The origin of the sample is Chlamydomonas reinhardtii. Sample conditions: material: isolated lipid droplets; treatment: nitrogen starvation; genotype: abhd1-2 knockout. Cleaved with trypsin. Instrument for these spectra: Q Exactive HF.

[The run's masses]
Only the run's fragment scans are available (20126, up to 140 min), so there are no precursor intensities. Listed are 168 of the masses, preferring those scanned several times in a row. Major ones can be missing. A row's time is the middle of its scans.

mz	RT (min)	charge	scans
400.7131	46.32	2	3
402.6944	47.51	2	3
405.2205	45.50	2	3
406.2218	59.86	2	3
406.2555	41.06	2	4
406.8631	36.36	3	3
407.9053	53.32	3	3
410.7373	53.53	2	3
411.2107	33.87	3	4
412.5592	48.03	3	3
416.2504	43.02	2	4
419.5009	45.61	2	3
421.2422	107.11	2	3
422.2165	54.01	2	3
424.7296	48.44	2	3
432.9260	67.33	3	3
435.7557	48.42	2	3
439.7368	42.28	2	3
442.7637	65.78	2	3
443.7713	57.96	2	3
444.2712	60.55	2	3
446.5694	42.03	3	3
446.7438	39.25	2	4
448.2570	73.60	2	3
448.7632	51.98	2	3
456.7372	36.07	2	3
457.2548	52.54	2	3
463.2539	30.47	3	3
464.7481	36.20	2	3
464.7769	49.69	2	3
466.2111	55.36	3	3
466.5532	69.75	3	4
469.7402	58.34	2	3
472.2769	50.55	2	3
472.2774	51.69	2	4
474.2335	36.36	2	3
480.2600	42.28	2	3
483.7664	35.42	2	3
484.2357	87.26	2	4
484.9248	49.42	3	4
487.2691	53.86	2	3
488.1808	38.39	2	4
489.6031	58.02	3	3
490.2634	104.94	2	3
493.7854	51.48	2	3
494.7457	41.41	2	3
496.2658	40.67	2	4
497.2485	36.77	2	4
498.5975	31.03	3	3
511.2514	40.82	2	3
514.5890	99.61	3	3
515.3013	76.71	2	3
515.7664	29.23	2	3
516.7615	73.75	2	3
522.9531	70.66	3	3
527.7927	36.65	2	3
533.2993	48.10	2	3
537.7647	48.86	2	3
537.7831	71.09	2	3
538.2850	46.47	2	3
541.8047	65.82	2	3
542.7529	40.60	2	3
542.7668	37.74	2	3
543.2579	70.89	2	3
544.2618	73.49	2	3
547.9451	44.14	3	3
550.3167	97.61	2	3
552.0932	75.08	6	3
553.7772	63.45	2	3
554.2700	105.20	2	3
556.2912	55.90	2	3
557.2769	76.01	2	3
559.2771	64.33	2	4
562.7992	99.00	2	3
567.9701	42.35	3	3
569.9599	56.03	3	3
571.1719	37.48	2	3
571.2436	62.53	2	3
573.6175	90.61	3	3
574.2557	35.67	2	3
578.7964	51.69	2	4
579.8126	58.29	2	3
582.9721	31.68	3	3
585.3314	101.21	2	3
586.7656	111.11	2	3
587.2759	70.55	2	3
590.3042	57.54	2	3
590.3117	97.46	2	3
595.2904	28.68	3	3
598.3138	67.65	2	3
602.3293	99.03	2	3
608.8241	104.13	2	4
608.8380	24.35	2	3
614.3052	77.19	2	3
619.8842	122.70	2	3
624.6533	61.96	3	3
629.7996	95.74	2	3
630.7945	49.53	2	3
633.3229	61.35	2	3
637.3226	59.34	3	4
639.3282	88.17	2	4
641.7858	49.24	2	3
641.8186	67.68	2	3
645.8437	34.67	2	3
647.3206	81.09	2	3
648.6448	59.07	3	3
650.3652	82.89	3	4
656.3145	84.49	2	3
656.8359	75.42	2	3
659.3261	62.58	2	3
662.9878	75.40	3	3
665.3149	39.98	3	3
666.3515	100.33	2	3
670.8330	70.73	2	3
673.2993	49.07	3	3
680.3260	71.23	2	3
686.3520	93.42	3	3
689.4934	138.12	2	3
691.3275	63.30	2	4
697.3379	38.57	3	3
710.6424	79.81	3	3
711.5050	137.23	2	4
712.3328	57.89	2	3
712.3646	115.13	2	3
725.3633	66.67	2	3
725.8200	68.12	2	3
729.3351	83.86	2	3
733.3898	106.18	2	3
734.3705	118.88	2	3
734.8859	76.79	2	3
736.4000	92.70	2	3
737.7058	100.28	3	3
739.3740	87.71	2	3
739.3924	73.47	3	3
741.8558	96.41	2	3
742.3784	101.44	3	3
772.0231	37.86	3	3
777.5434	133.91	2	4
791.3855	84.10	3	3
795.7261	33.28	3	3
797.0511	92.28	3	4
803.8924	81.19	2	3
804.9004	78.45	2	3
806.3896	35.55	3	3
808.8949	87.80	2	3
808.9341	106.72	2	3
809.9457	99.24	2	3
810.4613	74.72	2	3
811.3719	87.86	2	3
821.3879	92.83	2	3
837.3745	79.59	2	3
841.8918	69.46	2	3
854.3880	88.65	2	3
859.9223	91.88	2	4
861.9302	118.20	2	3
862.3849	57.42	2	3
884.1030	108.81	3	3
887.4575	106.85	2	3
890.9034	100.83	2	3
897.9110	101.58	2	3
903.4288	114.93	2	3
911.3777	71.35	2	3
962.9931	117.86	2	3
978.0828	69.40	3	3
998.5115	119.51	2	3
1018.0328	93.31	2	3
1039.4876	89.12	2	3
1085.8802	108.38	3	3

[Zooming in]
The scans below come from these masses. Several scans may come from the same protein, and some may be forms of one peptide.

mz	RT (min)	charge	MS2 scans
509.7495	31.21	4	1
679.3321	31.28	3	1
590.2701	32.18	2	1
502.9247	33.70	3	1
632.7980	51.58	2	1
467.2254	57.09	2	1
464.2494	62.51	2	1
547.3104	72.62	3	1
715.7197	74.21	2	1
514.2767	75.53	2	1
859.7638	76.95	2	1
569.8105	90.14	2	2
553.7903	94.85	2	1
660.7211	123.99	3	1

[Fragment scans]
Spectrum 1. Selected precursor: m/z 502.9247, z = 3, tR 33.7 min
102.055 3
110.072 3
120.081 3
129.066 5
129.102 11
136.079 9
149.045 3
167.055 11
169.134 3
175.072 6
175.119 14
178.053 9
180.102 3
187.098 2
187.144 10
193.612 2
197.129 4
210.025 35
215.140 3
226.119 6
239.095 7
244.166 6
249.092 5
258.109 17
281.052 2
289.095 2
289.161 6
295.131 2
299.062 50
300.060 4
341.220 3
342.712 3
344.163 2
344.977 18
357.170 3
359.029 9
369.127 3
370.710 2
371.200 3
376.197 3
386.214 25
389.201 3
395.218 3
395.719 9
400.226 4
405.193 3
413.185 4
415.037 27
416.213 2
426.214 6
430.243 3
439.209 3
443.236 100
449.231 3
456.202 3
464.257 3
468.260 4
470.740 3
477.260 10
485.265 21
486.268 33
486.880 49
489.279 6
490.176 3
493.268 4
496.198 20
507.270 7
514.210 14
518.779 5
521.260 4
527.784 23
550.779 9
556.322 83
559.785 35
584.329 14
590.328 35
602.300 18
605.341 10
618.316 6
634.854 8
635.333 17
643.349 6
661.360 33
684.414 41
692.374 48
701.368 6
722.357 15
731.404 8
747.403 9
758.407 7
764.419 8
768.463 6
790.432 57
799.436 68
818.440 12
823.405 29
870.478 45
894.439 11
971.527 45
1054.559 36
Peptide: SSTLM[Oxidation]TADKLGPGGR - high
Peak annotations: 175.119 (y1), 289.161 (y3), 386.214 (y4), 193.612 (y4^2), 443.236 (y5), 556.322 (y6), 684.414 (y7), 342.712 (y7^2), 799.436 (y8), 400.226 (y8^2), 870.478 (y9), 971.527 (y10), 486.268 (y10^2), 559.785 (y11^2), 175.072 (b2), 389.201 (b4), 426.214 (y5-NH3), 477.260 (y10-H2O^2), 1054.559 (y11-CH4SO), 527.784 (y11-CH4SO^2), 550.779 (y11-H2O^2), 701.368 (y14-H2O^2), 258.109 (b3-H2O), 416.213 (TADK internal)

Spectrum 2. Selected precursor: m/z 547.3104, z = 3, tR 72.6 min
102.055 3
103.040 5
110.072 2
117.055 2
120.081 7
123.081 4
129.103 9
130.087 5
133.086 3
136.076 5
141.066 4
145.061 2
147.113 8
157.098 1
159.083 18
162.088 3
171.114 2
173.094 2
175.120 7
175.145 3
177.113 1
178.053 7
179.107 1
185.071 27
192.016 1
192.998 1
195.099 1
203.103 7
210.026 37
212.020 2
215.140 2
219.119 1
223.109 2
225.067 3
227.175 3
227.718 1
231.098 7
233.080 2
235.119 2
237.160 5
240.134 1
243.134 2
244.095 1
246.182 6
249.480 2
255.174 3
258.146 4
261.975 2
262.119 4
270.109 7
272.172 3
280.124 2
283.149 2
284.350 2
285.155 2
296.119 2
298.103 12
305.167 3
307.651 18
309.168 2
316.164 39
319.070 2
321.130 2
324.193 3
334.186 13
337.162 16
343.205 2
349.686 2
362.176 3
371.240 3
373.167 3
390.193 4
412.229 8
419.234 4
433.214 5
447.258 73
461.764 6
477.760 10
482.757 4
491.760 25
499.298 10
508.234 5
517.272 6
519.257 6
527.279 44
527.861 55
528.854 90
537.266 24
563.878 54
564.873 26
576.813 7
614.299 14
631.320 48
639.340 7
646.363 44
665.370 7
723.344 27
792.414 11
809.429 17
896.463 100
Peptide: TEITRFPHAVLEVK - fairly high
Peak annotations: 147.113 (y1), 246.182 (y2), 231.098 (b2), 491.760 (b8^2), 527.279 (b9^2), 576.813 (b10^2), 129.103 (y1-H2O), 130.087 (y1-NH3), 482.757 (b8-H2O^2), 203.103 (a2), 102.055 (imm E), 110.072 (imm H), 120.081 (imm F)
Likely also present: TPSYFQVPR (2+), giving 175.120 (y1), 272.172 (y2), 371.240 (y3), 499.298 (y4), 809.429 (y6), 896.463 (y7)

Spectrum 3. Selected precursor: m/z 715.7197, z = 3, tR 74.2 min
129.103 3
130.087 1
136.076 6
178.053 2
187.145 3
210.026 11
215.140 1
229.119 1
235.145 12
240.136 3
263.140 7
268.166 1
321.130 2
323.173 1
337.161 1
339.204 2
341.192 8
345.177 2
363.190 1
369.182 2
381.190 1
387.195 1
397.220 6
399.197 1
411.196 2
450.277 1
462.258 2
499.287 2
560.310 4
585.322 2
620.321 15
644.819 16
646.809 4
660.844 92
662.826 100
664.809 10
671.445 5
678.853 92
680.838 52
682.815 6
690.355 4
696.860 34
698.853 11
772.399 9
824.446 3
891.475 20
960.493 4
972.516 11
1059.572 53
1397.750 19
Peptide: YVVEEKPLQPAATVSAVESK - fairly high
Peak annotations: 363.190 (y3), 462.258 (y4), 620.321 (y6), 891.475 (y9), 1059.572 (y11), 1397.750 (y14), 263.140 (b2), 129.103 (y1-H2O), 130.087 (y1-NH3), 345.177 (y3-H2O), 585.322 (y12-H2O^2), 235.145 (a2), 240.136 (PAA internal), 339.204 (PLQ internal), 136.076 (imm Y)

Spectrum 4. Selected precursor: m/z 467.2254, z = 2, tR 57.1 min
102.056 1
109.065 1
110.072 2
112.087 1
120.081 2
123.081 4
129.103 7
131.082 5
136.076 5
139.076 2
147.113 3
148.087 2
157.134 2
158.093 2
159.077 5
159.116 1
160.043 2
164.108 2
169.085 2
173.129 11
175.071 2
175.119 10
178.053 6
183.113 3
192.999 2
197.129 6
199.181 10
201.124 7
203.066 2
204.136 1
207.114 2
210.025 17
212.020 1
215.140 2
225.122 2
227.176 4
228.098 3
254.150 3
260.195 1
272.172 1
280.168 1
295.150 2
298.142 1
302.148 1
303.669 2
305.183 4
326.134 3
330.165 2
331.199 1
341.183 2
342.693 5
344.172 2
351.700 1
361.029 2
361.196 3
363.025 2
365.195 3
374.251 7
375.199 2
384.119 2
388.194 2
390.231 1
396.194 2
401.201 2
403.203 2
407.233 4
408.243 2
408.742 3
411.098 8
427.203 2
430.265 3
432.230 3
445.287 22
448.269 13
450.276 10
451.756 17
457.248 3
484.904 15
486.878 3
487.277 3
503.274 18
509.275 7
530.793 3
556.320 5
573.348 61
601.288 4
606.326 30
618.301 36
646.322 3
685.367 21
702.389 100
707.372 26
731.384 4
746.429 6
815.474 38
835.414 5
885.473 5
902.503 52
Peptide: DSLDAAWR - fairly high
Peak annotations: 175.119 (y1), 361.196 (y2), 432.230 (y3), 503.274 (y4), 618.301 (y5), 731.384 (y6), 203.066 (b2), 158.093 (y1-NH3), 344.172 (y2-NH3), 401.201 (y7-NH3^2), 298.142 (b3-H2O), 175.071 (a2), 112.087 (imm R-NH3)

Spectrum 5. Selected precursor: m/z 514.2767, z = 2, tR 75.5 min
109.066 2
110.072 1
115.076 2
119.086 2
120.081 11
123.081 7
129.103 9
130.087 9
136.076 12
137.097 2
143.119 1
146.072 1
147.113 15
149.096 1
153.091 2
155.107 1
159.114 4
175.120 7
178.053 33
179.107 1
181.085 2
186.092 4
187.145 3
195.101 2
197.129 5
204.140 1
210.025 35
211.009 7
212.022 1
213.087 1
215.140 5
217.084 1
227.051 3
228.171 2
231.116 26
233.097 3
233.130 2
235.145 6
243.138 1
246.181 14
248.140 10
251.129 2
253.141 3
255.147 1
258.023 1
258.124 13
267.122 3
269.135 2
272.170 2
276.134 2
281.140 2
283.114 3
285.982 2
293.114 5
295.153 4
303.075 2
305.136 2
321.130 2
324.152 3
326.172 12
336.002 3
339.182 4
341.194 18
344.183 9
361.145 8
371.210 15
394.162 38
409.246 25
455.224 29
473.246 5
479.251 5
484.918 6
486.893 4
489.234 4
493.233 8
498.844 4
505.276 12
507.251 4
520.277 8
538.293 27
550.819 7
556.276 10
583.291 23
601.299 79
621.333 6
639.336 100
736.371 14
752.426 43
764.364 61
Peptide: QFLTEYVK - high
Peak annotations: 147.113 (y1), 246.181 (y2), 409.246 (y3), 538.293 (y4), 639.336 (y5), 752.426 (y6), 276.134 (b2), 129.103 (y1-H2O), 130.087 (y1-NH3), 228.171 (y2-H2O), 520.277 (y4-H2O), 621.333 (y5-H2O), 258.124 (b2-H2O), 371.210 (b3-H2O), 473.246 (b4-NH3), 601.299 (b5-H2O), 764.364 (b6-H2O), 248.140 (a2), 505.276 (precursor-H2O^2), 187.145 (LT-CO internal), 197.129 (LT-H2O internal), 215.140 (LT internal), 293.114 (EY internal), 326.172 (LTE-H2O internal), 344.183 (LTE internal), 394.162 (TEY internal), 493.233 (TEYV internal), 120.081 (imm F), 136.076 (imm Y)

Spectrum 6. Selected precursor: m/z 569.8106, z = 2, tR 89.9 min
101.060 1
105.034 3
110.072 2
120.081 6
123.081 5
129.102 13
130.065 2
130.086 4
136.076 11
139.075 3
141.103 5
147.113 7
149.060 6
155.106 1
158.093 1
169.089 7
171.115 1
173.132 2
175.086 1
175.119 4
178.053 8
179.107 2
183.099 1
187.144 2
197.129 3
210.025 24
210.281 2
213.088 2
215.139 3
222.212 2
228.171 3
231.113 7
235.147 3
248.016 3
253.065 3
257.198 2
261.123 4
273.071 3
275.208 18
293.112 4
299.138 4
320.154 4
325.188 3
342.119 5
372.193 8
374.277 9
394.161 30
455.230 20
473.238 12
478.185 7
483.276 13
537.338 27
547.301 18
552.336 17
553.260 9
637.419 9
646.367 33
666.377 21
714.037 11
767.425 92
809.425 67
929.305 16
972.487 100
Peptide: [Gln->pyro-Glu]-QFLTEYVKK - high
Peak annotations: 147.113 (y1), 275.208 (y2), 374.277 (y3), 537.338 (y4), 666.377 (y5), 767.425 (y6), 372.193 (b3), 473.238 (b4), 129.102 (y1-H2O), 130.086 (y1-NH3), 257.198 (y2-H2O), 455.230 (b4-H2O), 231.113 (a2), 394.161 (TEY internal), 120.081 (imm F), 136.076 (imm Y)

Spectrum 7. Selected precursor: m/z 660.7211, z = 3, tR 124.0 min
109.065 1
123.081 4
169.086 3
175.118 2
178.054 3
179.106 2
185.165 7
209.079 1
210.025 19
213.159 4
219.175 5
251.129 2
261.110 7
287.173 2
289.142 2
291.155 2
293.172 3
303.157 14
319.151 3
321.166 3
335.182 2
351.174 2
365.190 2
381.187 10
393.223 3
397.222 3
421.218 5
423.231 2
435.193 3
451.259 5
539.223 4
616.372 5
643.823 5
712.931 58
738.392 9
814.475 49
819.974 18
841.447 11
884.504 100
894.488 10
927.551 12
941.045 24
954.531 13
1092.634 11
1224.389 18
Peptide: VLEVDERLVLPTNTLIR - high
Peak annotations: 175.118 (y1), 616.372 (y5), 814.475 (y7), 927.551 (y8), 712.931 (y12^2), 819.974 (y14^2), 884.504 (y15^2), 941.045 (y16^2), 213.159 (b2), 841.447 (b7), 421.218 (b7^2), 954.531 (b8), 185.165 (a2)

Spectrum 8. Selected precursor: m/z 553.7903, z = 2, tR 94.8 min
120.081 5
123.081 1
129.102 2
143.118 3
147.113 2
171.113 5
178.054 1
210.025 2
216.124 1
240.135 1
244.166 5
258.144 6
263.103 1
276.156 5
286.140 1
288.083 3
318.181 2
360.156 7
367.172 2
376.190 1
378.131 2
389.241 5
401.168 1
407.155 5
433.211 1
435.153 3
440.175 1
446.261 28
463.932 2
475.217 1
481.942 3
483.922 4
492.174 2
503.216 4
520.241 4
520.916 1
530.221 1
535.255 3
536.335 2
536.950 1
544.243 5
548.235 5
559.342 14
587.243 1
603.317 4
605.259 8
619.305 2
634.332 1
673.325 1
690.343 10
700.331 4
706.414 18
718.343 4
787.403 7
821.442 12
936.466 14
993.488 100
Peptide: IGDDFLGLEK - high
Peak annotations: 147.113 (y1), 276.156 (y2), 389.241 (y3), 446.261 (y4), 559.342 (y5), 706.414 (y6), 821.442 (y7), 936.466 (y8), 993.488 (y9), 171.113 (b2), 286.140 (b3), 401.168 (b4), 548.235 (b5), 718.343 (b7), 129.102 (y1-H2O), 530.221 (b5-H2O), 700.331 (b7-H2O), 143.118 (a2), 258.144 (a3), 520.241 (a5), 690.343 (a7), 263.103 (DF internal), 288.083 (GDD internal), 318.181 (FLG internal), 376.190 (DFL internal), 378.131 (DDF internal), 433.211 (DFLG internal), 435.153 (GDDF internal), 120.081 (imm F)

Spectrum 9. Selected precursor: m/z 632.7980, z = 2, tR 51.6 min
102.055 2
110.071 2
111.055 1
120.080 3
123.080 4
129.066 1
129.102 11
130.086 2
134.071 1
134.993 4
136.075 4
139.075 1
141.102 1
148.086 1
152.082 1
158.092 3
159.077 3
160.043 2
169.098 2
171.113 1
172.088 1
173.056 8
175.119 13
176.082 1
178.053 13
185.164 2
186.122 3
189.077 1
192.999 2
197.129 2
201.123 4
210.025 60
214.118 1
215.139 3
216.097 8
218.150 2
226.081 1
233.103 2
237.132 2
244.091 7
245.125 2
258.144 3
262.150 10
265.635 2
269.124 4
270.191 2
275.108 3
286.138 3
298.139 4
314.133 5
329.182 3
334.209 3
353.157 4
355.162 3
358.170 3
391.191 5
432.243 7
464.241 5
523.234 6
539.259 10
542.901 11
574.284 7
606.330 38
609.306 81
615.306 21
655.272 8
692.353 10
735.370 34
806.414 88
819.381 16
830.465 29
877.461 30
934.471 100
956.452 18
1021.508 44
Peptide: DGASGAAEFVNAR - high
Peak annotations: 175.119 (y1), 606.330 (y5), 735.370 (y6), 806.414 (y7), 877.461 (y8), 934.471 (y9), 1021.508 (y10), 173.056 (b2), 244.091 (b3), 158.092 (y1-NH3), 226.081 (b3-H2O), 216.097 (a3), 129.066 (GA internal), 159.077 (AS internal), 186.122 (VN-CO internal), 214.118 (VN internal), 102.055 (imm E), 120.080 (imm F)

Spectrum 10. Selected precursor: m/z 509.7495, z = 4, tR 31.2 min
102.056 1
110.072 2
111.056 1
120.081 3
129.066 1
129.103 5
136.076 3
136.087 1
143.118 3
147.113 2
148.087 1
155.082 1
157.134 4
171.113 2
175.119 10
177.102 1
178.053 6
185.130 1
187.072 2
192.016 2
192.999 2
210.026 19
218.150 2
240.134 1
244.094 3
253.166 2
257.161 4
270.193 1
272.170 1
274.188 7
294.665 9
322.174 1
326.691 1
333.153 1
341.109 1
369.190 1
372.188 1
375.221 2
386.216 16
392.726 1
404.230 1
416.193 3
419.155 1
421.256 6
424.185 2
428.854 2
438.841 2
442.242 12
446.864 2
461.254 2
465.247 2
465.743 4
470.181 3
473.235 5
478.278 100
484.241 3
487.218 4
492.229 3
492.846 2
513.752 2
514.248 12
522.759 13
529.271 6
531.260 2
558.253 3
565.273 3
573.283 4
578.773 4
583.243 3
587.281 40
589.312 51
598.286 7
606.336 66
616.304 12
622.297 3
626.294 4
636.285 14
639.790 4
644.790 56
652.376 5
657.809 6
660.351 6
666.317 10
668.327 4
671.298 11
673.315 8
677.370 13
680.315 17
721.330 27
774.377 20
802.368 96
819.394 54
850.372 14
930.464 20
Peptide: LRGDSSGEKNEDAAQGFVR - high
Peak annotations: 175.119 (y1), 274.188 (y2), 421.256 (y3), 478.278 (y4), 606.336 (y5), 677.370 (y6), 270.193 (b2), 442.242 (b4), 529.271 (b5), 616.304 (b6), 802.368 (b8), 930.464 (b9), 465.743 (b9^2), 522.759 (b10^2), 587.281 (b11^2), 644.790 (b12^2), 680.315 (b13^2), 257.161 (y2-NH3), 404.230 (y3-NH3), 461.254 (y4-NH3), 589.312 (y5-NH3), 660.351 (y6-NH3), 253.166 (b2-NH3), 598.286 (b6-H2O), 513.752 (b10-H2O^2), 514.248 (b10-NH3^2), 578.773 (b11-NH3^2), 636.285 (b12-NH3^2), 671.298 (b13-H2O^2), 774.377 (a8), 187.072 (GE internal), 244.094 (NE internal), 333.153 (QGF internal), 372.188 (EKN internal), 487.218 (KNED internal), 102.056 (imm E), 120.081 (imm F)

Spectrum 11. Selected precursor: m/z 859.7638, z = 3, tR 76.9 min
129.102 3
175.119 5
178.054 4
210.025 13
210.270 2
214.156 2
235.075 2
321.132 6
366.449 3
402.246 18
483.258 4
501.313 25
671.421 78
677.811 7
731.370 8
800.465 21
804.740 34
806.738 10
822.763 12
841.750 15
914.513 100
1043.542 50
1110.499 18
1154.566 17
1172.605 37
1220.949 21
Peptide: LKDGSTELGTVASM[Oxidation]QENEGIVQVR - fairly high
Peak annotations: 175.119 (y1), 402.246 (y3), 501.313 (y4), 671.421 (y6), 800.465 (y7), 914.513 (y8), 1043.542 (y9), 731.370 (b7), 1172.605 (b12), 1154.566 (y10-NH3), 483.258 (b5-H2O), 235.075 (SM[Oxidation] internal)

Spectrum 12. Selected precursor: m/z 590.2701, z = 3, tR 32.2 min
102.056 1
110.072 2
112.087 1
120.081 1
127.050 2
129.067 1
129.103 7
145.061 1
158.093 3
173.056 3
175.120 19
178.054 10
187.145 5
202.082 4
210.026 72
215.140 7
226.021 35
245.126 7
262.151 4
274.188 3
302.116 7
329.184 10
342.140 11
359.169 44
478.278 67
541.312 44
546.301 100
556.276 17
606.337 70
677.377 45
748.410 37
Peptide: GDSSGEKNEDAAQGFVR with an M+2 precursor - fairly high
Peak annotations: 175.120 (y1), 274.188 (y2), 478.278 (y4), 606.337 (y5), 677.377 (y6), 748.410 (y7), 173.056 (b2), 158.093 (y1-NH3), 145.061 (a2), 102.056 (imm E), 112.087 (imm R-NH3), 120.081 (imm F)

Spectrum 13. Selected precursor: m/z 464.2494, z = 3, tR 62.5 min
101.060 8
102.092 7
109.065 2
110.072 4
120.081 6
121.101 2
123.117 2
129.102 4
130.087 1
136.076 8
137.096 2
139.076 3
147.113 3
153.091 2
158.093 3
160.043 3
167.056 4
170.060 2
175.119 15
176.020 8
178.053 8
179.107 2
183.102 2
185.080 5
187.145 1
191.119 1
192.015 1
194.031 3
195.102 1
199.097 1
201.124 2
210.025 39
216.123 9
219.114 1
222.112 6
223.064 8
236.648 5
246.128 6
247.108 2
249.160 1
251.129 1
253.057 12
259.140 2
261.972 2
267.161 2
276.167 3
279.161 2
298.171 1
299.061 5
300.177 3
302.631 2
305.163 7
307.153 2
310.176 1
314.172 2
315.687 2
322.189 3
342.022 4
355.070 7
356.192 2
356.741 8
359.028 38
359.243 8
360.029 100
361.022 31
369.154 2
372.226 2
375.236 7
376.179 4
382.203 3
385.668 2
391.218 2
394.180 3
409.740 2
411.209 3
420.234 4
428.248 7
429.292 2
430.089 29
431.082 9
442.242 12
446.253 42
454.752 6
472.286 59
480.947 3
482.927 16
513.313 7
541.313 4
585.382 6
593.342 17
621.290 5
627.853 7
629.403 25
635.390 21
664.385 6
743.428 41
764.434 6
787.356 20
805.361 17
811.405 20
Peptide: WYRDPSLPVTR with an M+1 precursor - high
Peak annotations: 175.119 (y1), 276.167 (y2), 375.236 (y3), 472.286 (y4), 236.648 (y4^2), 585.382 (y5), 621.290 (b4), 805.361 (b6), 158.093 (y1-NH3), 259.140 (y2-NH3), 302.631 (b4-NH3^2), 787.356 (b6-H2O), 394.180 (b6-H2O^2), 136.076 (imm Y)

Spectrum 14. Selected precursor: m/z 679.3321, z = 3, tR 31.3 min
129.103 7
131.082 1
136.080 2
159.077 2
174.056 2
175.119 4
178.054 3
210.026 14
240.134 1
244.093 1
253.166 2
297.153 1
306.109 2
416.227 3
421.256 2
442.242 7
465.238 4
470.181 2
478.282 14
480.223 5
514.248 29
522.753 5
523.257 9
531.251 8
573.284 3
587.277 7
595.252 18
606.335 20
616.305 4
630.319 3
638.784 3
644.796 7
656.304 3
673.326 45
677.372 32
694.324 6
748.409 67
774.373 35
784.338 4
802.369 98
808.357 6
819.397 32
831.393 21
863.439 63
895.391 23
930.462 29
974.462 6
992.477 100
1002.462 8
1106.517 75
The same neutral mass as scan 10, at another charge and at about the same time. The peaks in common include scan 10's b10^2, b11^2, b12^2, y1, y3, y4, y5 and y6.
Peptide: LRGDSSGEKNEDAAQGFVR - high
Peak annotations: 175.119 (y1), 421.256 (y3), 478.282 (y4), 606.335 (y5), 677.372 (y6), 748.409 (y7), 863.439 (y8), 992.477 (y9), 1106.517 (y10), 442.242 (b4), 616.305 (b6), 673.326 (b7), 802.369 (b8), 930.462 (b9), 522.753 (b10^2), 587.277 (b11^2), 644.796 (b12^2), 808.357 (b16^2), 974.462 (y9-H2O), 253.166 (b2-NH3), 656.304 (b7-NH3), 514.248 (b10-NH3^2), 774.373 (a8), 244.093 (NE internal)

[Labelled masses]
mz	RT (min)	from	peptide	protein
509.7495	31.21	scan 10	LRGDSSGEKNEDAAQGFVR	SPX domain-containing protein (A0A2K3DF66)
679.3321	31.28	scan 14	LRGDSSGEKNEDAAQGFVR	SPX domain-containing protein (A0A2K3DF66)
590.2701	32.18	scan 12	GDSSGEKNEDAAQGFVR with an M+2 precursor	SPX domain-containing protein (A0A2K3DF66)
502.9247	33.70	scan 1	SSTLM[Oxidation]TADKLGPGGR	Putative NADH:ubiquinone oxidoreductase 39 kDa subunit (Q6V506)
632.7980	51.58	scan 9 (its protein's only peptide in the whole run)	DGASGAAEFVNAR	Glutathione hydrolase (A0A2K3CNS7) (rests on one peptide)
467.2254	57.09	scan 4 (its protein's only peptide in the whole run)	DSLDAAWR	Uncharacterized protein (A8J4P7) (rests on one peptide)
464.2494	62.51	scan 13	WYRDPSLPVTR with an M+1 precursor	SPX domain-containing protein (A0A2K3DF66)
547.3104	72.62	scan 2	TEITRFPHAVLEVK	SPX domain-containing protein (A0A2K3DF66)
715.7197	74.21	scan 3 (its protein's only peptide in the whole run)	YVVEEKPLQPAATVSAVESK	Protein kinase domain-containing protein (A0A2K3CR86) (rests on one peptide)
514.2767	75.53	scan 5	QFLTEYVK	cox2
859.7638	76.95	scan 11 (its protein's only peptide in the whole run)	LKDGSTELGTVASM[Oxidation]QENEGIVQVR	Signal recognition particle receptor subunit beta (A8JII1) (rests on one peptide)
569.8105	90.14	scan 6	[Gln->pyro-Glu]-QFLTEYVKK	cox2
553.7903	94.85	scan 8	IGDDFLGLEK	SPX domain-containing protein (A0A2K3DF66)
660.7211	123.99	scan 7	VLEVDERLVLPTNTLIR	cox2

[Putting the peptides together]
- Scans 2, 8, 10, 12, 13 and 14: 5 peptides of SPX domain-containing protein (CHLRE_09g402775v5, A0A2K3DF66). These scans cover residues 118-127, 184-202 and 409-433 of its 778 residues.
- Scans 5, 6 and 7: 3 peptides of cytochrome-c oxidase (cox2, Q9AYR9). These scans cover residues 59-75 and 142-150 of its 153 residues.